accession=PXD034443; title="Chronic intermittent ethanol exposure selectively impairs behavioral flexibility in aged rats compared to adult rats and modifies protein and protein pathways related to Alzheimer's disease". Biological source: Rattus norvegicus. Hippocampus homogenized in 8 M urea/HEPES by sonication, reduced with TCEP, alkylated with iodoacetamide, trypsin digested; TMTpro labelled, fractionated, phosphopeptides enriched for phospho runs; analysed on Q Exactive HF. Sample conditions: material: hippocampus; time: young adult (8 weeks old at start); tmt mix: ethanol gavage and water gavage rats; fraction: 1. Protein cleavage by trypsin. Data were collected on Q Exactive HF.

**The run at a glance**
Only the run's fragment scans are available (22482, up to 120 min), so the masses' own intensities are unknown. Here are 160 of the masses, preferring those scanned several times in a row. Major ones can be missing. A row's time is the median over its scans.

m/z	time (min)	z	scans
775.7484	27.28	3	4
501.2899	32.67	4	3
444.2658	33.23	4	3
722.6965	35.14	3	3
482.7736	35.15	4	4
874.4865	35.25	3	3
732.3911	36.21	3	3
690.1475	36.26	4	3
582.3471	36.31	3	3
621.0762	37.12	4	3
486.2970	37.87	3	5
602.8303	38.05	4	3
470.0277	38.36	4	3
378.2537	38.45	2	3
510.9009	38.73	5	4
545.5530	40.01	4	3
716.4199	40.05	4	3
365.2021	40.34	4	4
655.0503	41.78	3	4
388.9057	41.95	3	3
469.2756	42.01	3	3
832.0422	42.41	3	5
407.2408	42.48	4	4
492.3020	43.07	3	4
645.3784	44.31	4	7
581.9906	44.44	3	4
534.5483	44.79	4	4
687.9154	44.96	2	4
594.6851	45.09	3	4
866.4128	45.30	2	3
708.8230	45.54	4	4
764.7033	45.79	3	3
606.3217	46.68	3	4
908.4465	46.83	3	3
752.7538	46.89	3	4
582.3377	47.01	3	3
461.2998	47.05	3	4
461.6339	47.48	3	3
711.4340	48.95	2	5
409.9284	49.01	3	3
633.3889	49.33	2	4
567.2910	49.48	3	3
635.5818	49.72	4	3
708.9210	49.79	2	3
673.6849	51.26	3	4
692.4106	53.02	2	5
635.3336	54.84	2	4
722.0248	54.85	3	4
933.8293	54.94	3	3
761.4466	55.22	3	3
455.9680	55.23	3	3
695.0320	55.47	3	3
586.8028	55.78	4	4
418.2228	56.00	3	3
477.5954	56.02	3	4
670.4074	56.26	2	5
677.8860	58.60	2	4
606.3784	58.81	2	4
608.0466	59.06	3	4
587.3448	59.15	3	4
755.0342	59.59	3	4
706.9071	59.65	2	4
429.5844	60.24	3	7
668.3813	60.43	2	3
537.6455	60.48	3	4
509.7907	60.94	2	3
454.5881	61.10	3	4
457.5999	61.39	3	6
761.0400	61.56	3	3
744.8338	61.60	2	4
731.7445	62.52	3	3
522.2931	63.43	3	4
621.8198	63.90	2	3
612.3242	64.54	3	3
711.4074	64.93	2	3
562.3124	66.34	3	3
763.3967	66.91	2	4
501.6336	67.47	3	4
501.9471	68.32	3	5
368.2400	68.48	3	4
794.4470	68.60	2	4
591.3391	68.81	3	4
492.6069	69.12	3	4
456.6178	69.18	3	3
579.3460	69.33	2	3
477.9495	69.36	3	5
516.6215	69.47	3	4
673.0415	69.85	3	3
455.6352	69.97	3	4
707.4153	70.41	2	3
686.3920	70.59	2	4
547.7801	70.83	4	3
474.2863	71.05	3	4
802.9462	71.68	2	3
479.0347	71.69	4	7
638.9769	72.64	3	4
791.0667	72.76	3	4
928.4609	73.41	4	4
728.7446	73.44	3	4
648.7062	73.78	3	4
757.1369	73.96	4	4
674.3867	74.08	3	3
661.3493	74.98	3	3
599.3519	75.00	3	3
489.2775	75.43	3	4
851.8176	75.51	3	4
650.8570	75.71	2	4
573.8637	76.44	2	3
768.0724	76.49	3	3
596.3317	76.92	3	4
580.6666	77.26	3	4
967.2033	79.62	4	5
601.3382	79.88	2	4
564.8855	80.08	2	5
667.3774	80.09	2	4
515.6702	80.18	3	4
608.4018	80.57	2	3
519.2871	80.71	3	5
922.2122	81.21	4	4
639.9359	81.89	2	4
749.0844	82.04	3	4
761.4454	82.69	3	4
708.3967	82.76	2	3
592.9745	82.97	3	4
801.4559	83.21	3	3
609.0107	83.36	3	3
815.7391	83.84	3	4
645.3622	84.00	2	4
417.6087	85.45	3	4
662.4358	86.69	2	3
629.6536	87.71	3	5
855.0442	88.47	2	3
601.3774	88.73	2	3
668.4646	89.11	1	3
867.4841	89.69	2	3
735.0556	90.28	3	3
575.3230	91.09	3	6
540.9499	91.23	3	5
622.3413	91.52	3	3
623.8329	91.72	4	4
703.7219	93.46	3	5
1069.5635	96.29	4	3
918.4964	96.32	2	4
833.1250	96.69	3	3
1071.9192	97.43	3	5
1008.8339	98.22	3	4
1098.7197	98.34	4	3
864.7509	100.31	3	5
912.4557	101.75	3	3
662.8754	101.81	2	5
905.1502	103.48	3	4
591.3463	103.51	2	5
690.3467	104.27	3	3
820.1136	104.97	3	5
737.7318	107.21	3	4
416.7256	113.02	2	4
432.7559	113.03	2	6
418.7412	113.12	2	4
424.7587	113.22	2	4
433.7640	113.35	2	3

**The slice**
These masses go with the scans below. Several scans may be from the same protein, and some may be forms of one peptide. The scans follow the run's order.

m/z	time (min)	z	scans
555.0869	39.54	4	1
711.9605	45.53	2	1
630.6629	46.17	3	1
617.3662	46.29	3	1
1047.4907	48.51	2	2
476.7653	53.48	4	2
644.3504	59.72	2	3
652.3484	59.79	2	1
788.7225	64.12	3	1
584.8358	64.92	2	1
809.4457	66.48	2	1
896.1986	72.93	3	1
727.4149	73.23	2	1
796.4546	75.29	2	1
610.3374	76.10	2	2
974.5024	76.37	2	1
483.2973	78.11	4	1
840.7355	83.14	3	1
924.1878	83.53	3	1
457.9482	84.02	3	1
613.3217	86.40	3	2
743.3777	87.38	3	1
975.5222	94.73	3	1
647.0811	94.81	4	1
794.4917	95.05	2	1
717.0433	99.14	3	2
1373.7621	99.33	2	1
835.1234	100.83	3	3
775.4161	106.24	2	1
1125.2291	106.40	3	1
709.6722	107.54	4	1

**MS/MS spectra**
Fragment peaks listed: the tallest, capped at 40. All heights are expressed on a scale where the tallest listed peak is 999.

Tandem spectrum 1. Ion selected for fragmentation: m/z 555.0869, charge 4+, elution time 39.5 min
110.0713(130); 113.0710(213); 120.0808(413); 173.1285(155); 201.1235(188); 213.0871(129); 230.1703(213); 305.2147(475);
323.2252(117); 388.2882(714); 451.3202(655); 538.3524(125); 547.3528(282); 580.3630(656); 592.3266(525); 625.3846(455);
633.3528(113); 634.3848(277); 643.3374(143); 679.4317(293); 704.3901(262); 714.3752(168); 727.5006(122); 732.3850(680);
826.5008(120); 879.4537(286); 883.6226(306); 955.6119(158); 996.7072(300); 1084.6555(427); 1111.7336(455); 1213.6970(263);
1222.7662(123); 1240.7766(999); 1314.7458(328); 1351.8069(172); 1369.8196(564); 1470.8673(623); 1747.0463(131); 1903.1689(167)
Peptide call: LSNK(+304.21)TEEDIK(+304.21)K(+304.21)
Confidence: firm
Explained peaks: 173.1285 -> a2; 201.1235 -> b2; 305.2147 -> intact tag; 451.3202 -> y1; 634.3848 -> int SNK(+304.21); 883.6226 -> y2; 996.7072 -> y3; 1111.7336 -> y4; 1222.7662 -> y5-H2O; 1240.7766 -> y5; 1351.8069 -> y6-H2O; 1369.8196 -> y6; 1470.8673 -> y7; 1903.1689 -> y8

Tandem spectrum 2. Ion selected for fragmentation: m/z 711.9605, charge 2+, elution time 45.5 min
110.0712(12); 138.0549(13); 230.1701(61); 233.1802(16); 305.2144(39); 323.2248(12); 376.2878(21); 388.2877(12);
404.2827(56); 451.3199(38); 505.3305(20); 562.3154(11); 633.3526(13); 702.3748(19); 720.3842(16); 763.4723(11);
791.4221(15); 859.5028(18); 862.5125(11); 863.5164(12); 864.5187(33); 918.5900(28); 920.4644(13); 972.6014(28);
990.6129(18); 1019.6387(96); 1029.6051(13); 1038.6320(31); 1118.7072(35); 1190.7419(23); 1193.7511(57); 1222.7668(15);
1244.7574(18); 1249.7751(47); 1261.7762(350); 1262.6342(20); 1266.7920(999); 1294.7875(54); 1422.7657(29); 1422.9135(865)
Peptide call: no reliable match

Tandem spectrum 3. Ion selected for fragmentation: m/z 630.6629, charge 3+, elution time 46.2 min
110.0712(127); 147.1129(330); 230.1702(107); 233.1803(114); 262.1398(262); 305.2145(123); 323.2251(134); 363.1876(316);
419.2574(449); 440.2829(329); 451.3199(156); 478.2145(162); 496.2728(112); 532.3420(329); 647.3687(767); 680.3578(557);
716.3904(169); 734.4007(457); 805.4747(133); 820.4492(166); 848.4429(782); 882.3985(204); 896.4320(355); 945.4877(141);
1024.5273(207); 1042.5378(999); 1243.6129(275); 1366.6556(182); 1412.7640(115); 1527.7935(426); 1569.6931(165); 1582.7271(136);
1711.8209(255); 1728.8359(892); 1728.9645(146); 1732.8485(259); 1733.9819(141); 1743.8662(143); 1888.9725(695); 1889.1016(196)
Peptide call: (+304.21)-NIDSNPYDTDK(+304.21)
Confidence: firm
Explained peaks: 305.2145 -> intact tag; 419.2574 -> b1; 451.3199 -> y1; 532.3420 -> b2; 647.3687 -> b3; 716.3904 -> b4-H2O; 734.4007 -> b4; 820.4492 -> a5; 848.4429 -> b5; 945.4877 -> b6; 1024.5273 -> y6-H2O; 1042.5378 -> y6; 1243.6129 -> y8

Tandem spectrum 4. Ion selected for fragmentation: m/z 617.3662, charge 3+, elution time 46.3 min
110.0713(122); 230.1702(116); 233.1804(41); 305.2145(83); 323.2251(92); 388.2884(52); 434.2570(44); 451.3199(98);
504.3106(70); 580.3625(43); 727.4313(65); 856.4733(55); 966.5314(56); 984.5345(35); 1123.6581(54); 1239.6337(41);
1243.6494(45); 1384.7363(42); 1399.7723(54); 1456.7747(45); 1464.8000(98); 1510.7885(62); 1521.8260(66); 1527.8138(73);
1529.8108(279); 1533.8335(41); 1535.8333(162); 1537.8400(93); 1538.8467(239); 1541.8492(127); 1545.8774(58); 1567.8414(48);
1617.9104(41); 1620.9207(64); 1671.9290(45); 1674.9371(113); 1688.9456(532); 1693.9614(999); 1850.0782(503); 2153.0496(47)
Peptide call: (+304.21)-EK(+304.21)QEFEK(+304.21)
Confidence: good
Explained peaks: 305.2145 -> intact tag; 434.2570 -> b1; 451.3199 -> y1; 580.3625 -> y2; 727.4313 -> y3; 856.4733 -> y4; 984.5345 -> y5; 1123.6581 -> b4; 1399.7723 -> b6; 1850.0782 -> precursor

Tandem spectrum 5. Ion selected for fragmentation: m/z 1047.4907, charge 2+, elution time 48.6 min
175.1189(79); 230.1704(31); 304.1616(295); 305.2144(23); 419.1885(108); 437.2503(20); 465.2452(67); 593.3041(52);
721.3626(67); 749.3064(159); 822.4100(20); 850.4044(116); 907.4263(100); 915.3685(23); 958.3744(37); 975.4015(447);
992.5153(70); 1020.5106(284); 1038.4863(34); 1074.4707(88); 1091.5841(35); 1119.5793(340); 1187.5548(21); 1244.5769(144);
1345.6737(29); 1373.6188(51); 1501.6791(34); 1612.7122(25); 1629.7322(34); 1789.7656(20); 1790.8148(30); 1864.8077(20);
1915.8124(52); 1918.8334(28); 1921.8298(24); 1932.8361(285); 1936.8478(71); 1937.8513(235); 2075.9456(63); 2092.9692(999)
Peptide call: (+304.21)-C(+57.02)QQEGLVPEGSADDER
Confidence: firm
Explained peaks: 175.1189 -> y1; 304.1616 -> y2; 305.2144 -> intact tag; 419.1885 -> y3; 437.2503 -> a1; 465.2452 -> b1; 593.3041 -> b2; 721.3626 -> b3; 749.3064 -> y7; 822.4100 -> a4; 850.4044 -> b4; 907.4263 -> b5; 958.3744 -> y9-NH3; 975.4015 -> y9; 992.5153 -> a6; 1020.5106 -> b6; 1038.4863 -> precursor-H2O²⁺; 1074.4707 -> y10; 1091.5841 -> a7; 1119.5793 -> b7; 1187.5548 -> y11; 1244.5769 -> y12; 1345.6737 -> b9; 1373.6188 -> y13; 1501.6791 -> y14; 1612.7122 -> y15-NH3; 1629.7322 -> y15; 1790.8148 -> b14

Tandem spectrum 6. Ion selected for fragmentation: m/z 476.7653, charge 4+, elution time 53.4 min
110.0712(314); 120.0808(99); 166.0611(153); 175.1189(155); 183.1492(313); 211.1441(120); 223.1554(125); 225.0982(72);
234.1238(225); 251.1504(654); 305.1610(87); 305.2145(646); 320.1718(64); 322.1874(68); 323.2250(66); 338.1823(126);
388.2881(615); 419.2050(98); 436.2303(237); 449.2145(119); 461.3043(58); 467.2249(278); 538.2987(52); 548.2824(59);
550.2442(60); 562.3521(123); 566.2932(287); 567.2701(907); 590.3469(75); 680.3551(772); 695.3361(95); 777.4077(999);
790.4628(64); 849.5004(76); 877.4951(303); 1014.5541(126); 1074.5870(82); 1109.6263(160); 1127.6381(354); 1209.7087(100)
Peptide call: LHSEVEK(+304.21)PLMNFR
Confidence: firm
Explained peaks: 110.0712 -> H immonium; 120.0808 -> F immonium; 175.1189 -> y1; 183.1492 -> int PL-CO; 211.1441 -> int PL; 223.1554 -> a2; 225.0982 -> int HS; 251.1504 -> b2; 305.1610 -> y2-NH3; 305.2145 -> intact tag; 320.1718 -> b3-H2O; 322.1874 -> y2; 338.1823 -> b3; 419.2050 -> y3-NH3; 436.2303 -> y3; 449.2145 -> b4-H2O; 467.2249 -> b4; 538.2987 -> a5; 548.2824 -> b5-H2O; 550.2442 -> y4-NH3; 562.3521 -> int EK(+304.21); 566.2932 -> b5; 567.2701 -> y4; 680.3551 -> y5; 695.3361 -> b6; 777.4077 -> y6; 790.4628 -> int EVEK(+304.21); 1109.6263 -> b7-H2O; 1127.6381 -> b7; 1209.7087 -> y7

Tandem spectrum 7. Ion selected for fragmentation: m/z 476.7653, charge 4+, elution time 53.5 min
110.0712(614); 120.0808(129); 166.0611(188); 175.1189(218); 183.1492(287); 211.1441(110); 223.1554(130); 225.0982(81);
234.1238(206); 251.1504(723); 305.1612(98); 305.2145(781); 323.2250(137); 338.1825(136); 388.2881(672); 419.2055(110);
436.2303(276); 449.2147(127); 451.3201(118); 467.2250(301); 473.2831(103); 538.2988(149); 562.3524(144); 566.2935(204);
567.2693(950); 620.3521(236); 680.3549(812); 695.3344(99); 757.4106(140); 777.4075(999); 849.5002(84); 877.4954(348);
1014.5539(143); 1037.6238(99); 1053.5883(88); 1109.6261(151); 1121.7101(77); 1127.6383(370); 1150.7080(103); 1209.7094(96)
The same precursor as scan 6 and at about the same time. The peaks in common include that scan's b6, b7, y1, y3, y4, y5, y6 and y7.
Peptide call: LHSEVEK(+304.21)PLMNFR
Confidence: firm
Explained peaks: 110.0712 -> H immonium; 120.0808 -> F immonium; 175.1189 -> y1; 183.1492 -> int PL-CO; 211.1441 -> int PL; 223.1554 -> a2; 225.0982 -> int HS; 251.1504 -> b2; 305.1612 -> y2-NH3; 305.2145 -> intact tag; 338.1825 -> b3; 419.2055 -> y3-NH3; 436.2303 -> y3; 449.2147 -> b4-H2O; 467.2250 -> b4; 538.2988 -> a5; 562.3524 -> int EK(+304.21); 566.2935 -> b5; 567.2693 -> y4; 680.3549 -> y5; 695.3344 -> b6; 777.4075 -> y6; 1109.6261 -> b7-H2O; 1127.6383 -> b7; 1209.7094 -> y7

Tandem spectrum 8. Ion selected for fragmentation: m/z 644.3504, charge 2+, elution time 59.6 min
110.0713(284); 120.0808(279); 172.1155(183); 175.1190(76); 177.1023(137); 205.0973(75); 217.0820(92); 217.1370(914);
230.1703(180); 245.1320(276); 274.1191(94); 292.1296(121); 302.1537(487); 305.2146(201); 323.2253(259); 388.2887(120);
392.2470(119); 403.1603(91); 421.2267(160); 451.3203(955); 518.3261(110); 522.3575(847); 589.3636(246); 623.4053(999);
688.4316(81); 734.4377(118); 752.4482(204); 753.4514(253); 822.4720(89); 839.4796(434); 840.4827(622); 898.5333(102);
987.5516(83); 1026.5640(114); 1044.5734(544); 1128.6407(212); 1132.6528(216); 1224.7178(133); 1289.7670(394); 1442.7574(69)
Peptide call: MIGFSETAK(+304.21)
Confidence: firm
Explained peaks: 120.0808 -> F immonium; 177.1023 -> int GF-CO; 205.0973 -> int GF; 217.0820 -> int SE; 217.1370 -> a2; 245.1320 -> b2; 274.1191 -> int GFS-H2O; 292.1296 -> int GFS; 302.1537 -> b3; 305.2146 -> intact tag; 451.3203 -> y1; 522.3575 -> y2; 623.4053 -> y3; 734.4377 -> y4-H2O; 752.4482 -> y4; 839.4796 -> y5

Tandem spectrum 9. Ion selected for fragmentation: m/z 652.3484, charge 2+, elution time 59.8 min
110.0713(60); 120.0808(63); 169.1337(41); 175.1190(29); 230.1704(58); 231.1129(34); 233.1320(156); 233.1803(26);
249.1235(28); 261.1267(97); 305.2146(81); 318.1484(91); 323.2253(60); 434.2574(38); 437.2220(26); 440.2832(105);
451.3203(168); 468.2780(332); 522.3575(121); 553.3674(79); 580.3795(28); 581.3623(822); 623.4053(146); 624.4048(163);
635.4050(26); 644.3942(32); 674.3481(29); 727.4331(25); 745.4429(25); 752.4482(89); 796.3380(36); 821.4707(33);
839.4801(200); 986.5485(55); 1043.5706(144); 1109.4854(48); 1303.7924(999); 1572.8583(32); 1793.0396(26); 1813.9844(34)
Compared with scan 8, this peptide measures about 16.00 Da heavier. The peaks in common include scan 8's y1, y2, y3, y4 and y5. Moved by the same mass: scan 8's b2 to 261.1267, b3 to 318.1484.
Peptide call: M(+15.99)IGFSETAK(+304.21)
Confidence: firm
Explained peaks: 120.0808 -> F immonium; 233.1320 -> a2; 261.1267 -> b2; 305.2146 -> intact tag; 318.1484 -> b3; 451.3203 -> y1; 522.3575 -> y2; 623.4053 -> y3; 752.4482 -> y4; 821.4707 -> y5-H2O; 839.4801 -> y5; 986.5485 -> y6; 1043.5706 -> y7

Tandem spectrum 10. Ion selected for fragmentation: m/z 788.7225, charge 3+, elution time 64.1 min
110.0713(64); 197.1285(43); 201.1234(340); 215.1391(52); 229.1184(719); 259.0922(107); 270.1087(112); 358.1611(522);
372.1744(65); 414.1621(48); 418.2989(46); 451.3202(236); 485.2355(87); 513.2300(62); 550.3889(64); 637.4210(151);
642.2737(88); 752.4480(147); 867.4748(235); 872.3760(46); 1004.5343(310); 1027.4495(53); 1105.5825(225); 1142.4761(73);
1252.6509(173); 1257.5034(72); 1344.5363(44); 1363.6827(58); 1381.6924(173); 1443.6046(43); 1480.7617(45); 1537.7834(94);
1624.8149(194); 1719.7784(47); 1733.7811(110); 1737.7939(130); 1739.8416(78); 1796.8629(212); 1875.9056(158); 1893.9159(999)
Peptide call: VEELPGDSGVEFTHDDSVK(+304.21)
Confidence: firm
Explained peaks: 110.0713 -> H immonium; 201.1234 -> a2; 229.1184 -> b2; 259.0922 -> int EE; 270.1087 -> int PGD; 358.1611 -> b3; 372.1744 -> int EEL; 414.1621 -> int PGDSG; 451.3202 -> y1; 513.2300 -> int PGDSGV; 550.3889 -> y2; 637.4210 -> y3; 752.4480 -> y4; 867.4748 -> y5; 1004.5343 -> y6; 1105.5825 -> y7; 1252.6509 -> y8; 1363.6827 -> y9-H2O; 1381.6924 -> y9; 1480.7617 -> y10; 1537.7834 -> y11; 1624.8149 -> y12; 1739.8416 -> y13; 1796.8629 -> y14; 1875.9056 -> y15-H2O; 1893.9159 -> y15

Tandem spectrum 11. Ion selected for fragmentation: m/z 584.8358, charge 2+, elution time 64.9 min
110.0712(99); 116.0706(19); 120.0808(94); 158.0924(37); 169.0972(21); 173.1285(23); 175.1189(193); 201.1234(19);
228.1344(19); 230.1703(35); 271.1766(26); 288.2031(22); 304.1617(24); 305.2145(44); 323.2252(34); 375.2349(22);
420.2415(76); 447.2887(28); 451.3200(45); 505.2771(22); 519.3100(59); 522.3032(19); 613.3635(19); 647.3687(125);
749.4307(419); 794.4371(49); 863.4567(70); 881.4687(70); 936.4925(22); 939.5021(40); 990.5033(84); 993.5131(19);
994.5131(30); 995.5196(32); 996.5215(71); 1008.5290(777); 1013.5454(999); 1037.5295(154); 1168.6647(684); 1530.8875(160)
Peptide call: (+304.21)-DVQFSIR
Confidence: firm
Explained peaks: 120.0808 -> F immonium; 158.0924 -> y1-NH3; 175.1189 -> y1; 271.1766 -> y2-NH3; 288.2031 -> y2; 305.2145 -> intact tag; 375.2349 -> y3; 420.2415 -> b1; 505.2771 -> y4-NH3; 519.3100 -> b2; 522.3032 -> y4; 647.3687 -> b3; 749.4307 -> y6; 794.4371 -> b4; 863.4567 -> b5-H2O; 881.4687 -> b5; 1168.6647 -> precursor

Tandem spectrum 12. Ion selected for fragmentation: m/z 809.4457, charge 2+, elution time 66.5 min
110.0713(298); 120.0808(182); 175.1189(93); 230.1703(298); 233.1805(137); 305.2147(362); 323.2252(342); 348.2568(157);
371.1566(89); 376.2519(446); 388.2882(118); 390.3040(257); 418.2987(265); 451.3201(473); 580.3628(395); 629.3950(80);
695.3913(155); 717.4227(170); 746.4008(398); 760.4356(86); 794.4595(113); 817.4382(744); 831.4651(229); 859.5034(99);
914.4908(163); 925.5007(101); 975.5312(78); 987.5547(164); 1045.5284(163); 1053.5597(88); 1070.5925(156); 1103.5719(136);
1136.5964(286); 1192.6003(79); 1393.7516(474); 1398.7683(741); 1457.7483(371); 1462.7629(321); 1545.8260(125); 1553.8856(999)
Peptide call: (+304.21)-IM(+15.99)QMVDEK(+304.21)
Confidence: firm
Explained peaks: 305.2147 -> intact tag; 390.3040 -> a1; 418.2987 -> b1; 451.3201 -> y1; 580.3628 -> y2; 629.3950 -> b3-CH4SO; 695.3913 -> y3; 760.4356 -> b4-CH4SO; 794.4595 -> y4; 859.5034 -> b5-CH4SO; 925.5007 -> y5; 1053.5597 -> y6; 1103.5719 -> b7-CH4SO; 1136.5964 -> y7-CH4SO

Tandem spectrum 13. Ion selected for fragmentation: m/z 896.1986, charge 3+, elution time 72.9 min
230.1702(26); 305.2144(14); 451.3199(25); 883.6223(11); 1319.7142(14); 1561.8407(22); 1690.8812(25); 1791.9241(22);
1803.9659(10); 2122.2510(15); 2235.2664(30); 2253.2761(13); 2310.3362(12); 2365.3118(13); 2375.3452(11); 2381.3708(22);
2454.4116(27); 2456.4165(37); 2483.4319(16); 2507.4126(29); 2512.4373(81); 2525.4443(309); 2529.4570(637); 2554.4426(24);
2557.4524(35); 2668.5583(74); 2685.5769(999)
Peptide call: (+304.21)-ASTLLRDEELEEIK(+304.21)K(+304.21)
Confidence: good
Explained peaks: 305.2144 -> intact tag; 451.3199 -> y1; 883.6223 -> y2; 1319.7142 -> b9; 1561.8407 -> b11; 1690.8812 -> b12; 1803.9659 -> b13

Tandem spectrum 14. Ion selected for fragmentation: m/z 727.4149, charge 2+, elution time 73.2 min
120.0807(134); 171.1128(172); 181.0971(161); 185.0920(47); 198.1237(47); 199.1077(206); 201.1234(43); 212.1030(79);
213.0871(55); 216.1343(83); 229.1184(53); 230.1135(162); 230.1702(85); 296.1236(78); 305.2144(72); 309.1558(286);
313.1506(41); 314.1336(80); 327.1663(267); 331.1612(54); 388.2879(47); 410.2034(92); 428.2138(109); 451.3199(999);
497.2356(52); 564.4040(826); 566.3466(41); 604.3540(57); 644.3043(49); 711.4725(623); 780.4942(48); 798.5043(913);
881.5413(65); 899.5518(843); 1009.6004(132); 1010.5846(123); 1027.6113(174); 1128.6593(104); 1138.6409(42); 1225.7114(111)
Peptide call: LDPTQTSFLK(+304.21)
Confidence: firm
Explained peaks: 120.0807 -> F immonium; 171.1128 -> int PT-CO; 181.0971 -> int PT-H2O; 185.0920 -> int DP-CO; 199.1077 -> int PT; 201.1234 -> a2; 212.1030 -> int TQ-H2O; 213.0871 -> int DP; 229.1184 -> b2; 230.1135 -> int TQ; 296.1236 -> int DPT-H2O; 305.2144 -> intact tag; 309.1558 -> int PTQ-H2O; 313.1506 -> int TQT-H2O; 314.1336 -> int DPT; 327.1663 -> int PTQ; 331.1612 -> int TQT; 428.2138 -> int PTQT; 451.3199 -> y1; 564.4040 -> y2; 604.3540 -> y8-H2O²⁺; 711.4725 -> y3; 780.4942 -> y4-H2O; 798.5043 -> y4; 881.5413 -> y5-H2O; 899.5518 -> y5; 1009.6004 -> y6-H2O; 1010.5846 -> y6-NH3; 1027.6113 -> y6; 1128.6593 -> y7; 1225.7114 -> y8

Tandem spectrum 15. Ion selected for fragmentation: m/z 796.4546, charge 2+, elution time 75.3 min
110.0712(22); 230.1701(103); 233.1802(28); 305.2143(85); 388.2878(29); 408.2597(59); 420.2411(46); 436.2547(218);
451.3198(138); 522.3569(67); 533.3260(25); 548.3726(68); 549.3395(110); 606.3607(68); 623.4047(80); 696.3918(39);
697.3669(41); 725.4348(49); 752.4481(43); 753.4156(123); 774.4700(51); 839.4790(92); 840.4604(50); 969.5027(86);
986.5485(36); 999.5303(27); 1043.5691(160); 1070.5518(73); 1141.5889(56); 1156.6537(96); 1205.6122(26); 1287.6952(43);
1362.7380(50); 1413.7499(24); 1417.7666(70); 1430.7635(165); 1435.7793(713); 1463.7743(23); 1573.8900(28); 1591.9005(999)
Against scan 8, the neutral mass is about 304.21 Da heavier. Shared peaks include that scan's y1, y2, y3, y4 and y5. Moved by the same mass: scan 8's b2 to 549.3395, b3 to 606.3607.
Peptide call: (+304.21)-MIGFSETAK(+304.21)
Confidence: firm
Explained peaks: 305.2143 -> intact tag; 408.2597 -> a1; 420.2411 -> y5²⁺; 436.2547 -> b1; 451.3198 -> y1; 522.3569 -> y2; 549.3395 -> b2; 606.3607 -> b3; 623.4047 -> y3; 752.4481 -> y4; 839.4790 -> y5; 840.4604 -> b5; 969.5027 -> b6; 986.5485 -> y6; 1043.5691 -> y7; 1070.5518 -> b7; 1141.5889 -> b8; 1156.6537 -> y8; 1591.9005 -> precursor

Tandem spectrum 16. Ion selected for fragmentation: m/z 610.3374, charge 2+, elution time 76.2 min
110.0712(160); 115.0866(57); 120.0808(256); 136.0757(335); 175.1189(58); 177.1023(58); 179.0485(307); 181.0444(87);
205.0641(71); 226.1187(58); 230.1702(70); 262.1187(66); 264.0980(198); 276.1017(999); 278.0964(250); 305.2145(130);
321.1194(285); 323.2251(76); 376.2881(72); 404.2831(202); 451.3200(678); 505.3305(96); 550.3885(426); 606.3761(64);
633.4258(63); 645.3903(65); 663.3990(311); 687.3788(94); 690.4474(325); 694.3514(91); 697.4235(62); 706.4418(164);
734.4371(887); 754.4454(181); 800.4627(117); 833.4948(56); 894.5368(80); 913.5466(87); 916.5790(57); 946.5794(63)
Peptide call: (+304.21)-VTTGAPIPC(+57.02)
Confidence: firm
Explained peaks: 179.0485 -> y1; 226.1187 -> int GAP; 276.1017 -> y2; 305.2145 -> intact tag; 376.2881 -> a1; 404.2831 -> b1; 505.3305 -> b2; 606.3761 -> b3; 645.3903 -> b4-H2O; 663.3990 -> b4; 706.4418 -> a5; 734.4371 -> b5

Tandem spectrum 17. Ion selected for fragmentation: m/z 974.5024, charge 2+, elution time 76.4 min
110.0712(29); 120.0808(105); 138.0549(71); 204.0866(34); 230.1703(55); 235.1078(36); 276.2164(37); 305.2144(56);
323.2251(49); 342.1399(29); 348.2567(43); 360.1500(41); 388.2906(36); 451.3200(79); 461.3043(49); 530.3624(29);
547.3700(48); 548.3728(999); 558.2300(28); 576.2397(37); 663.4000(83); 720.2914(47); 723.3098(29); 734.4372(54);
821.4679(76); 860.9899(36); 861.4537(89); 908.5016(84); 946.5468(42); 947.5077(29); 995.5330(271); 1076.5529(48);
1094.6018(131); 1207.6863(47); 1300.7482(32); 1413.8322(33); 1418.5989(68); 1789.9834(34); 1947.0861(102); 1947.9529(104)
Peptide call: FSFSGNTLVSSSADPK(+304.21)
Confidence: firm
Explained peaks: 120.0808 -> F immonium; 235.1078 -> b2; 305.2144 -> intact tag; 360.1500 -> int SGNT; 451.3200 -> y1; 530.3624 -> y2-H2O; 548.3728 -> y2; 663.4000 -> y3; 723.3098 -> b7-H2O; 734.4372 -> y4; 821.4679 -> y5; 908.5016 -> y6; 995.5330 -> y7; 1094.6018 -> y8; 1207.6863 -> y9

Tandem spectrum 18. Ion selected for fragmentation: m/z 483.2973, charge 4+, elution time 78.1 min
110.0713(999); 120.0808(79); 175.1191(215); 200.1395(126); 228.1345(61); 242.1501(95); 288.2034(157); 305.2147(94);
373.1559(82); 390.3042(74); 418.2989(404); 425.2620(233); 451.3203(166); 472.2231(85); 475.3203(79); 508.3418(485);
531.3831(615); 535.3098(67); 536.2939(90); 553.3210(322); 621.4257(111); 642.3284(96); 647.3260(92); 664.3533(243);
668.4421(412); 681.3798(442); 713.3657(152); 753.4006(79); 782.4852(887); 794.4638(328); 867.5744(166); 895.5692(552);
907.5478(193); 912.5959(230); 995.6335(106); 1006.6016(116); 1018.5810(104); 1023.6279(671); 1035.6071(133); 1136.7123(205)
Peptide call: (+304.21)-LLHNIQLLQQHLR
Confidence: firm
Explained peaks: 110.0713 -> H immonium; 175.1191 -> y1; 200.1395 -> int NI-CO; 228.1345 -> int NI; 242.1501 -> int IQ; 288.2034 -> y2; 305.2147 -> intact tag; 390.3042 -> a1; 418.2989 -> b1; 425.2620 -> y3; 531.3831 -> b2; 535.3098 -> y4-H2O; 536.2939 -> y4-NH3; 553.3210 -> y4; 664.3533 -> y5-NH3; 668.4421 -> b3; 681.3798 -> y5; 782.4852 -> b4; 794.4638 -> y6; 867.5744 -> a5; 895.5692 -> b5; 907.5478 -> y7; 995.6335 -> a6; 1006.6016 -> b6-NH3; 1018.5810 -> y8-NH3; 1023.6279 -> b6; 1035.6071 -> y8; 1136.7123 -> b7

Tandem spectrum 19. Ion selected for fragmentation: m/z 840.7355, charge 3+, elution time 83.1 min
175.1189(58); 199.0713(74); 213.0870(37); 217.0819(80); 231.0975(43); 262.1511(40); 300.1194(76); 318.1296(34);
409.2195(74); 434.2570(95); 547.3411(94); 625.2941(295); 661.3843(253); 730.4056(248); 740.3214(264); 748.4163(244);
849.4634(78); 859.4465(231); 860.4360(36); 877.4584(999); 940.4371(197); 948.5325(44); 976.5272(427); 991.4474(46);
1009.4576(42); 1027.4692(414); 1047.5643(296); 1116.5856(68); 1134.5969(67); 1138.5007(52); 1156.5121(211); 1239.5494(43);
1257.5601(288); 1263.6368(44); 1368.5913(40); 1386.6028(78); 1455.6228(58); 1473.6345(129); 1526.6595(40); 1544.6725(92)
Peptide call: (+304.21)-ELNSEVASETESTVDSEFSR
Confidence: firm
Explained peaks: 175.1189 -> y1; 199.0713 -> int SE-H2O; 213.0870 -> int ET-H2O; 217.0819 -> int SE; 231.0975 -> int ET; 262.1511 -> y2; 300.1194 -> int SET-H2O; 318.1296 -> int SET; 409.2195 -> y3; 434.2570 -> b1; 547.3411 -> b2; 625.2941 -> y5; 661.3843 -> b3; 730.4056 -> b4-H2O; 740.3214 -> y6; 748.4163 -> b4; 849.4634 -> a5; 859.4465 -> b5-H2O; 860.4360 -> b5-NH3; 877.4584 -> b5; 940.4371 -> y8; 948.5325 -> a6; 976.5272 -> b6; 1009.4576 -> y9-H2O; 1027.4692 -> y9; 1047.5643 -> b7; 1116.5856 -> b8-H2O; 1134.5969 -> b8; 1138.5007 -> y10-H2O; 1156.5121 -> y10; 1239.5494 -> y11-H2O; 1257.5601 -> y11; 1263.6368 -> b9; 1368.5913 -> y12-H2O; 1386.6028 -> y12; 1455.6228 -> y13-H2O; 1473.6345 -> y13; 1526.6595 -> y14-H2O; 1544.6725 -> y14

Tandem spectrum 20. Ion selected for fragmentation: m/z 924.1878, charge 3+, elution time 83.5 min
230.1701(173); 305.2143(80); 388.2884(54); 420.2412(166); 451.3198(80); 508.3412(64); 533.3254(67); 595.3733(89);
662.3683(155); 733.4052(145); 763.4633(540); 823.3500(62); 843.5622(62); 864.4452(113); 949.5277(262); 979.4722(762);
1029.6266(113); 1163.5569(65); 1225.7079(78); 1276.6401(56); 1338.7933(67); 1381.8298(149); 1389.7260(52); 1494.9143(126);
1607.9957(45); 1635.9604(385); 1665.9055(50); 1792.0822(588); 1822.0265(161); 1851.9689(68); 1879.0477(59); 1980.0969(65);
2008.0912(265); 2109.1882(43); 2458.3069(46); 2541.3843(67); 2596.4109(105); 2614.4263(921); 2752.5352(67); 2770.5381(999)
Peptide call: (+304.21)-DIEAMDPSILK(+304.21)GEPASGK(+304.21)
Confidence: firm
Explained peaks: 305.2143 -> intact tag; 420.2412 -> b1; 451.3198 -> y1; 508.3412 -> y2; 533.3254 -> b2; 595.3733 -> y3; 662.3683 -> b3; 733.4052 -> b4; 763.4633 -> y5; 843.5622 -> int PSILK(+304.21); 864.4452 -> b5; 949.5277 -> y7; 979.4722 -> b6; 1163.5569 -> b8; 1276.6401 -> b9; 1381.8298 -> y8; 1389.7260 -> b10; 1494.9143 -> y9; 1607.9957 -> y10; 1792.0822 -> y12; 1822.0265 -> b11; 1879.0477 -> b12; 1980.0969 -> a13; 2008.0912 -> b13; 2109.1882 -> y15; 2770.5381 -> precursor

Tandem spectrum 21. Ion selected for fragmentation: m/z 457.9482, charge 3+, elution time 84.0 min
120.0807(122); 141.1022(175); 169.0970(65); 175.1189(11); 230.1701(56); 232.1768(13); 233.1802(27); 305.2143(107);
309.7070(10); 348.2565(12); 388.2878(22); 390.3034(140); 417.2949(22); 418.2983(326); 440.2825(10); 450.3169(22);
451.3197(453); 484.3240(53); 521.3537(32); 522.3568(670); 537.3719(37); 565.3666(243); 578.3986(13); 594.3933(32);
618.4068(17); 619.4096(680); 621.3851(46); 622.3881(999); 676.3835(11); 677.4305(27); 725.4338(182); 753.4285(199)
Peptide call: (+304.21)-LFGMPAK(+304.21)
Confidence: firm
Explained peaks: 120.0807 -> F immonium; 141.1022 -> int PA-CO; 169.0970 -> int PA; 305.2143 -> intact tag; 390.3034 -> a1; 418.2983 -> b1; 451.3197 -> y1; 522.3568 -> y2; 537.3719 -> a2; 565.3666 -> b2; 594.3933 -> a3; 619.4096 -> y3; 622.3881 -> b3; 725.4338 -> a4; 753.4285 -> b4

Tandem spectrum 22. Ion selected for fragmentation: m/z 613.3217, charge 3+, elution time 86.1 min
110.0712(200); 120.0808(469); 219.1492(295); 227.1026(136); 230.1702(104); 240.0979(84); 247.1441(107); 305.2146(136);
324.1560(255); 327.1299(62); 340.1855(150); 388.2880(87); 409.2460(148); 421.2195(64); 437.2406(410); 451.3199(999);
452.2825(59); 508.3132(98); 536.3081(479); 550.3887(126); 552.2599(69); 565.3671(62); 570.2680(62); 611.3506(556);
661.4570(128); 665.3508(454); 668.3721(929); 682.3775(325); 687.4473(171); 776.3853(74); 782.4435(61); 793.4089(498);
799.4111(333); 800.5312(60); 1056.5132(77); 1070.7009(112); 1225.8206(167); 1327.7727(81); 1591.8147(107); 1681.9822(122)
Peptide call: VFPPEIVEQMGC(+57.02)K(+304.21)
Confidence: firm
Explained peaks: 120.0808 -> F immonium; 219.1492 -> a2; 227.1026 -> int PE; 247.1441 -> b2; 305.2146 -> intact tag; 324.1560 -> int PPE; 340.1855 -> int PEI; 437.2406 -> int PPEI; 451.3199 -> y1; 536.3081 -> int PPEIV; 611.3506 -> y2; 665.3508 -> int PPEIVE; 668.3721 -> y3; 782.4435 -> b7; 799.4111 -> y4; 1056.5132 -> y6; 1591.8147 -> y11

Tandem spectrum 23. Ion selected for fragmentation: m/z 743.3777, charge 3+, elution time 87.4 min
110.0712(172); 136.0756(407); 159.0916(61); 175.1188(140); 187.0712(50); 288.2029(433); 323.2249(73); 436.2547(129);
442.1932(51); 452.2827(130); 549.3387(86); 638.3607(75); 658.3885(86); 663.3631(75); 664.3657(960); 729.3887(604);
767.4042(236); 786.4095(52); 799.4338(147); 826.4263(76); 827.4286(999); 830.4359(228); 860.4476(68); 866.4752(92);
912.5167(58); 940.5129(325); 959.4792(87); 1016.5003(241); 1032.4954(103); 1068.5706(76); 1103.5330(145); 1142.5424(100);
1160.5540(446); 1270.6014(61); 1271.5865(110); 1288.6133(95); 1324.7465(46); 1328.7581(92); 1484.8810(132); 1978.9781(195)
Peptide call: (+304.21)-MLDYLQGSGETPQTDIR
Confidence: firm
Explained peaks: 136.0756 -> Y immonium; 175.1188 -> y1; 187.0712 -> int GE; 288.2029 -> y2; 436.2547 -> b1; 442.1932 -> int PQTD; 549.3387 -> b2; 664.3657 -> b3; 729.3887 -> y6; 799.4338 -> a4; 827.4286 -> b4; 830.4359 -> y7; 912.5167 -> a5; 940.5129 -> b5; 959.4792 -> y8; 1016.5003 -> y9; 1068.5706 -> b6; 1103.5330 -> y10; 1142.5424 -> y11-H2O; 1160.5540 -> y11; 1270.6014 -> y12-H2O; 1271.5865 -> y12-NH3; 1288.6133 -> y12

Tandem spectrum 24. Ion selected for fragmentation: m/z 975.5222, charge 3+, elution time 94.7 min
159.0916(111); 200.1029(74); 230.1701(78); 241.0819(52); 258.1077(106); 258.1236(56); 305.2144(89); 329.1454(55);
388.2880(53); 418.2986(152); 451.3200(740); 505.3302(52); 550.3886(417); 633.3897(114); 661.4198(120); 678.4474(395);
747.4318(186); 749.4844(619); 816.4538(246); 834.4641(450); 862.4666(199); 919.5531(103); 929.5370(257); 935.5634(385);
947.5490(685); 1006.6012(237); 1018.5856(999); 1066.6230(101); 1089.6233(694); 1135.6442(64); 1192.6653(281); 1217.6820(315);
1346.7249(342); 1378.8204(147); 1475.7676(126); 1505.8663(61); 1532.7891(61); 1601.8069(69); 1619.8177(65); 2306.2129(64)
Peptide call: (+304.21)-LSQNSLAAQEEGSLGEAWAQVK(+304.21)
Confidence: firm
Explained peaks: 159.0916 -> W immonium; 200.1029 -> int AQ; 258.1077 -> int QE; 258.1236 -> int AW; 305.2144 -> intact tag; 329.1454 -> int AQE; 418.2986 -> b1; 451.3200 -> y1; 505.3302 -> b2; 550.3886 -> y2; 633.3897 -> b3; 661.4198 -> y3-NH3; 678.4474 -> y3; 747.4318 -> b4; 749.4844 -> y4; 816.4538 -> b5-H2O; 834.4641 -> b5; 919.5531 -> a6; 929.5370 -> b6-H2O; 935.5634 -> y5; 947.5490 -> b6; 1006.6012 -> y6; 1018.5856 -> b7; 1089.6233 -> b8; 1135.6442 -> y7; 1192.6653 -> y8; 1217.6820 -> b9; 1346.7249 -> b10; 1475.7676 -> b11; 1532.7891 -> b12; 1601.8069 -> b13-H2O; 1619.8177 -> b13

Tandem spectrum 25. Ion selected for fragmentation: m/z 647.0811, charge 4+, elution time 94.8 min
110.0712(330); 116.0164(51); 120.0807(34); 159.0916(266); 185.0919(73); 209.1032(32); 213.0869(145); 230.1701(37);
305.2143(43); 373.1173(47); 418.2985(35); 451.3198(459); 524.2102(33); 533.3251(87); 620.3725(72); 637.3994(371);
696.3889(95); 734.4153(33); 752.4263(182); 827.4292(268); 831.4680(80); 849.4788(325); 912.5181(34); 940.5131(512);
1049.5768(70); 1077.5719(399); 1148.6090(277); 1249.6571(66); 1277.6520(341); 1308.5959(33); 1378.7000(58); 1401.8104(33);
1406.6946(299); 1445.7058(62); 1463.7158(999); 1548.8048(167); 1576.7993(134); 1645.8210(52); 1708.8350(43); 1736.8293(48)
Peptide call: (+304.21)-IDYMLHAEEGLC(+57.02)PDWK(+304.21)
Confidence: firm
Explained peaks: 110.0712 -> H immonium; 159.0916 -> W immonium; 185.0919 -> int PD-CO; 209.1032 -> int HA; 213.0869 -> int PD; 305.2143 -> intact tag; 373.1173 -> int C(+57.02)PD; 418.2985 -> b1; 451.3198 -> y1; 533.3251 -> b2; 620.3725 -> y2-NH3; 637.3994 -> y2; 696.3889 -> b3; 734.4153 -> y3-H2O; 752.4263 -> y3; 827.4292 -> b4; 831.4680 -> y4-H2O; 849.4788 -> y4; 912.5181 -> a5; 940.5131 -> b5; 1049.5768 -> a6; 1077.5719 -> b6; 1148.6090 -> b7; 1249.6571 -> a8; 1277.6520 -> b8; 1378.7000 -> a9; 1406.6946 -> b9; 1445.7058 -> b10-H2O; 1463.7158 -> b10; 1548.8048 -> a11; 1576.7993 -> b11; 1708.8350 -> a12; 1736.8293 -> b12

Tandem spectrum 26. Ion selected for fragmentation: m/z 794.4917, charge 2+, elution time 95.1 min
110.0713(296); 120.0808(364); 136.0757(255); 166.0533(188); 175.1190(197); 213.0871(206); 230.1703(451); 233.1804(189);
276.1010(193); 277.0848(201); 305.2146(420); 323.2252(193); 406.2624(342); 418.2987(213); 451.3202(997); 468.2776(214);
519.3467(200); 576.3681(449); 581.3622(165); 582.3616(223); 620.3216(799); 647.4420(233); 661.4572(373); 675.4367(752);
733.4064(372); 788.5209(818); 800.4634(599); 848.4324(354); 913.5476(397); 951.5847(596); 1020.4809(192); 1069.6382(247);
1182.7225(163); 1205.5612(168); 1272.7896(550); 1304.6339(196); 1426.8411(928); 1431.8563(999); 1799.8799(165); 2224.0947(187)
Peptide call: (+304.21)-TLGVLYWK(+304.21)
Confidence: firm
Explained peaks: 136.0757 -> Y immonium; 305.2146 -> intact tag; 406.2624 -> b1; 451.3202 -> y1; 519.3467 -> b2; 576.3681 -> b3; 647.4420 -> a4; 675.4367 -> b4; 788.5209 -> b5; 800.4634 -> y3; 913.5476 -> y4; 951.5847 -> b6; 1069.6382 -> y6; 1182.7225 -> y7

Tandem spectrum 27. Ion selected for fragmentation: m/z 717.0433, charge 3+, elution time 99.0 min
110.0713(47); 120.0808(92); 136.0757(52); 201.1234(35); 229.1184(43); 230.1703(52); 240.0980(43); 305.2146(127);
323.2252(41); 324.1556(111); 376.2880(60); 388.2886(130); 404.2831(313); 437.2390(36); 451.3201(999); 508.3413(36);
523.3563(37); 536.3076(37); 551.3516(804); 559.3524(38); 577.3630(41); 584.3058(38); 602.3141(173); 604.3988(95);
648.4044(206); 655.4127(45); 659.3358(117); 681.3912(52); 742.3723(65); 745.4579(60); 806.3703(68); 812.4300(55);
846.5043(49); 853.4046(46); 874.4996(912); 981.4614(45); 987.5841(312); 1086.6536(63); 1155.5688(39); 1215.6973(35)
Peptide call: (+304.21)-VFPPEIVEQM(+15.99)GC(+47.98)K(+304.21)
Confidence: good
Explained peaks: 120.0808 -> F immonium; 201.1234 -> int VE-CO; 229.1184 -> int VE; 305.2146 -> intact tag; 324.1556 -> int PPE; 376.2880 -> a1; 404.2831 -> b1; 437.2390 -> int PPEI; 451.3201 -> y1; 523.3563 -> a2; 536.3076 -> int PPEIV; 551.3516 -> b2; 584.3058 -> y2-H2O; 602.3141 -> y2; 648.4044 -> b3; 659.3358 -> y3; 742.3723 -> y4-CH4SO; 745.4579 -> b4; 806.3703 -> y4; 846.5043 -> a5; 874.4996 -> b5; 987.5841 -> b6; 1086.6536 -> b7; 1215.6973 -> b8

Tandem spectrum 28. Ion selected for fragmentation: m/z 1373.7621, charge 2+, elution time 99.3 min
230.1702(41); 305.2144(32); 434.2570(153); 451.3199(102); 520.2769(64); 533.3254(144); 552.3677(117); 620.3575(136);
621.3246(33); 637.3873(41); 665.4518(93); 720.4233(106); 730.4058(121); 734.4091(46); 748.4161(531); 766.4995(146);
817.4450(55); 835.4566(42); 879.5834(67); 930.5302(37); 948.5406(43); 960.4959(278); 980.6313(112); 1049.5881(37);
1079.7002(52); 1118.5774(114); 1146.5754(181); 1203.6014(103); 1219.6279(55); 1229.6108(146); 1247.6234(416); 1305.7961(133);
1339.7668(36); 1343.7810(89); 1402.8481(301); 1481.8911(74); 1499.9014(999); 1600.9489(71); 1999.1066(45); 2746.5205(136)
Peptide call: (+304.21)-EVSQPDWTPPPEVTLTLTK(+304.21)
Confidence: firm
Explained peaks: 305.2144 -> intact tag; 434.2570 -> b1; 451.3199 -> y1; 520.2769 -> int PPPEV; 533.3254 -> b2; 552.3677 -> y2; 620.3575 -> b3; 621.3246 -> int PPPEVT; 665.4518 -> y3; 720.4233 -> a4; 730.4058 -> b4-H2O; 748.4161 -> b4; 766.4995 -> y4; 879.5834 -> y5; 960.4959 -> b6; 980.6313 -> y6; 1079.7002 -> y7; 1118.5774 -> a7; 1146.5754 -> b7; 1219.6279 -> a8; 1229.6108 -> b8-H2O; 1247.6234 -> b8; 1305.7961 -> y9; 1402.8481 -> y10; 1481.8911 -> y11-H2O; 1499.9014 -> y11; 1600.9489 -> y12; 1999.1066 -> y15; 2746.5205 -> precursor

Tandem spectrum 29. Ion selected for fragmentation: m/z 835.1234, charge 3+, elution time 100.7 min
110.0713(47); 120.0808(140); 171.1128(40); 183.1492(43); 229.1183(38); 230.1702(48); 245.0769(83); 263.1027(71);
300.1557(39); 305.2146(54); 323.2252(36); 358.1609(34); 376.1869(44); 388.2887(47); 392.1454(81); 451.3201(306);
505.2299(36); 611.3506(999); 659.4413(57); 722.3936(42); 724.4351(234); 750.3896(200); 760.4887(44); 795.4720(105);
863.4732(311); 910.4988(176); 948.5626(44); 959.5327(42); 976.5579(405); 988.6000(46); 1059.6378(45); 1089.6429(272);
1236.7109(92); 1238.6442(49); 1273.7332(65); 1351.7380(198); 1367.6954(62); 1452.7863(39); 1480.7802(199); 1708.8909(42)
Peptide call: LGANSGLHIIIFDEIDAIC(+57.02)K(+304.21)
Confidence: firm
Explained peaks: 110.0713 -> H immonium; 120.0808 -> F immonium; 171.1128 -> b2; 229.1183 -> int ID; 245.0769 -> int DE; 263.1027 -> int FD; 300.1557 -> int IDA; 305.2146 -> intact tag; 358.1609 -> int DEI; 376.1869 -> int IFD; 392.1454 -> int FDE; 451.3201 -> y1; 505.2299 -> int IFDE; 611.3506 -> y2; 722.3936 -> a8; 724.4351 -> y3; 750.3896 -> b8; 795.4720 -> y4; 863.4732 -> b9; 910.4988 -> y5; 948.5626 -> a10; 959.5327 -> b10-NH3; 976.5579 -> b10; 1089.6429 -> b11; 1236.7109 -> b12; 1351.7380 -> b13; 1452.7863 -> a14; 1480.7802 -> b14; 1708.8909 -> b16

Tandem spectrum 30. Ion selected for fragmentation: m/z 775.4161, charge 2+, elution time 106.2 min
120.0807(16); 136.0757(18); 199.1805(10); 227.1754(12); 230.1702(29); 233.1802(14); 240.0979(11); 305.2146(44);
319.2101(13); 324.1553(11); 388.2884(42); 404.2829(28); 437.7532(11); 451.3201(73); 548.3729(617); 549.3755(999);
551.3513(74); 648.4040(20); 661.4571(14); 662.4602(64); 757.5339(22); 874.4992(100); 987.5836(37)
Against scan 27, this peptide measures about 599.29 Da lighter. The peaks in common include scan 27's b1, b2, b3, b5 and b6.
Peptide call: (+304.21)-VFPPEIVEQMG
Confidence: good
Explained peaks: 120.0807 -> F immonium; 305.2146 -> intact tag; 404.2829 -> b1; 551.3513 -> b2; 648.4040 -> b3; 874.4992 -> b5; 987.5836 -> b6

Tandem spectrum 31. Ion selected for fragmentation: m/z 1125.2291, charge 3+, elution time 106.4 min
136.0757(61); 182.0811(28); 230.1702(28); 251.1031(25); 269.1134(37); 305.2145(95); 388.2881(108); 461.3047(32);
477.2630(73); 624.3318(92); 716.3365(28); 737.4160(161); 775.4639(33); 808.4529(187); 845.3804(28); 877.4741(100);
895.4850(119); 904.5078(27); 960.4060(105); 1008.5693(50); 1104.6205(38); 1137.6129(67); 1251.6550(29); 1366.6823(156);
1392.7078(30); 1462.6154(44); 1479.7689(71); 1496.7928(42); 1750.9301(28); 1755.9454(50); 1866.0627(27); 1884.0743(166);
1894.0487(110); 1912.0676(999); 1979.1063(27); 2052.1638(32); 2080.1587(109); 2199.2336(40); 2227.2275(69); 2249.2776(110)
Peptide call: (+304.21)-GDFLASLENDIK(+304.21)PAFGTNQEDYASY
Confidence: firm
Explained peaks: 136.0757 -> Y immonium; 182.0811 -> y1; 251.1031 -> y2-H2O; 269.1134 -> y2; 305.2145 -> intact tag; 477.2630 -> b2; 624.3318 -> b3; 737.4160 -> b4; 775.4639 -> int NDIK(+304.21); 808.4529 -> b5; 877.4741 -> b6-H2O; 895.4850 -> b6; 1008.5693 -> b7; 1137.6129 -> b8; 1251.6550 -> b9; 1366.6823 -> b10; 1462.6154 -> y13; 1479.7689 -> b11; 1884.0743 -> a12; 1894.0487 -> b12-H2O; 1912.0676 -> b12; 2052.1638 -> a14; 2080.1587 -> b14; 2199.2336 -> a15; 2227.2275 -> b15

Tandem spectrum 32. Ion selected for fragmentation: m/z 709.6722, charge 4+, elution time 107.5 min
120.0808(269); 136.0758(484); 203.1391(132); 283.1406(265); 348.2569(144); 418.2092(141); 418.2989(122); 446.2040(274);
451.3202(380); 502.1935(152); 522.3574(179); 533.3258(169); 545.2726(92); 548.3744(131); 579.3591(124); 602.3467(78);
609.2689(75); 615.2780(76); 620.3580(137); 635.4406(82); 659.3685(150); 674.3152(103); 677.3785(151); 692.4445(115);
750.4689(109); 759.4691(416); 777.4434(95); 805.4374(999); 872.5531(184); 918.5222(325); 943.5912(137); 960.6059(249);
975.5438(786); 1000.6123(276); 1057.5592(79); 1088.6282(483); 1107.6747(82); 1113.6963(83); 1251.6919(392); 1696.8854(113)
Peptide call: (+304.21)-LINGGIAGLVGVTC(+57.02)VFPIDLAK(+304.21)
Confidence: firm
Explained peaks: 120.0808 -> F immonium; 418.2989 -> b1; 451.3202 -> y1; 522.3574 -> y2; 635.4406 -> y3; 750.4689 -> y4; 759.4691 -> b5; 872.5531 -> b6; 943.5912 -> b7; 960.6059 -> y6; 1000.6123 -> b8; 1107.6747 -> y7; 1113.6963 -> b9
Probably co-isolated: (+304.21)-LDSGQLGLYPANYVEAI (3+, m/z 709.71): 203.1391 -> y2; 533.3258 -> b2; 620.3580 -> b3; 677.3785 -> b4; 805.4374 -> b5; 918.5222 -> b6; 975.5438 -> b7; 1088.6282 -> b8; 1251.6919 -> b9; 1696.8854 -> b13

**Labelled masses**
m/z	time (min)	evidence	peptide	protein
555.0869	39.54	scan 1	LSNK(+304.21)TEEDIK(+304.21)K(+304.21)	Gas7
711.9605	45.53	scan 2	unlabelled	-
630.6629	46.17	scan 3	(+304.21)-NIDSNPYDTDK(+304.21)	Nsf
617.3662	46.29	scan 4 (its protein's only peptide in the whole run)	(+304.21)-EK(+304.21)QEFEK(+304.21)	Utp6 (rests on one peptide)
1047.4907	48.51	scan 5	(+304.21)-C(+57.02)QQEGLVPEGSADDER	Fbxo2
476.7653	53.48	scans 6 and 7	LHSEVEK(+304.21)PLMNFR	Gas7
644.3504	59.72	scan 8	MIGFSETAK(+304.21)	Nsf
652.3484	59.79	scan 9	M(+15.99)IGFSETAK(+304.21)	Nsf
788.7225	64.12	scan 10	VEELPGDSGVEFTHDDSVK(+304.21)	Fbxo2
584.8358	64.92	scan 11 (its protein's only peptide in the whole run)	(+304.21)-DVQFSIR	Wdr24 (rests on one peptide)
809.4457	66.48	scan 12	(+304.21)-IM(+15.99)QMVDEK(+304.21)	Asah1
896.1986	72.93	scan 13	(+304.21)-ASTLLRDEELEEIK(+304.21)K(+304.21)	Chp1
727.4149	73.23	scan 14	LDPTQTSFLK(+304.21)	Ndrg2
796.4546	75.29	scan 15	(+304.21)-MIGFSETAK(+304.21)	Nsf
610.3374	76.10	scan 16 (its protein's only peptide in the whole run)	(+304.21)-VTTGAPIPC(+57.02)	Gphn (rests on one peptide)
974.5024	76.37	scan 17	FSFSGNTLVSSSADPK(+304.21)	Ganab
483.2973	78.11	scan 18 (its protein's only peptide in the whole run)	(+304.21)-LLHNIQLLQQHLR	Ephb6 (rests on one peptide)
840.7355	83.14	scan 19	(+304.21)-ELNSEVASETESTVDSEFSR	Dtna
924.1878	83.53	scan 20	(+304.21)-DIEAMDPSILK(+304.21)GEPASGK(+304.21)	Nsf
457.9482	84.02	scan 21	(+304.21)-LFGMPAK(+304.21)	Slc4a7 (or a close relative)
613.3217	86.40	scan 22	VFPPEIVEQMGC(+57.02)K(+304.21)	Nsf
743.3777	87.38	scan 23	(+304.21)-MLDYLQGSGETPQTDIR	Ganab
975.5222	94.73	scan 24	(+304.21)-LSQNSLAAQEEGSLGEAWAQVK(+304.21)	Gas7
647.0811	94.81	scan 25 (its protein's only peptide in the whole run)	(+304.21)-IDYMLHAEEGLC(+57.02)PDWK(+304.21)	Smpd3 (rests on one peptide)
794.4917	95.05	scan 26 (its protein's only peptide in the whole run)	(+304.21)-TLGVLYWK(+304.21)	Adi1 (rests on one peptide)
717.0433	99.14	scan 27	(+304.21)-VFPPEIVEQM(+15.99)GC(+47.98)K(+304.21)	Nsf
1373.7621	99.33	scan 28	(+304.21)-EVSQPDWTPPPEVTLTLTK(+304.21)	Pdia4
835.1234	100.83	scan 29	LGANSGLHIIIFDEIDAIC(+57.02)K(+304.21)	Nsf
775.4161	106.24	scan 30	(+304.21)-VFPPEIVEQMG	Nsf
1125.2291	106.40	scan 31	(+304.21)-GDFLASLENDIK(+304.21)PAFGTNQEDYASY	Nsf
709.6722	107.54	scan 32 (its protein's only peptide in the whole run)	(+304.21)-LINGGIAGLVGVTC(+57.02)VFPIDLAK(+304.21)	Slc25a18 (rests on one peptide)

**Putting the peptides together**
- Scans 1, 6, 7 and 24: 3 peptides of Growth arrest-specific protein 7 (Gas7, A0A8I5ZM72). These scans cover residues 258-279, 296-308 and 361-371 of its 476 residues.
- Scans 3, 8, 9, 15, 20, 22, 27, 29, 30 and 31: 7 peptides of Vesicle-fusing ATPase (Nsf, Q9QUL6). These scans cover residues 106-116, 151-168, 239-251, 316-335, 478-502 and 573-581 of its 744 residues.
- Scans 5 and 10: 2 peptides of F-box protein 2 (Fbxo2, A0A8I6A9Y7). These scans cover residues 192-207 and 248-266 of its 393 residues.
- Scans 17 and 23: 2 peptides of Glucosidase II alpha subunit (Ganab, D3ZAN3). These scans cover residues 360-376 and 887-902 of its 966 residues.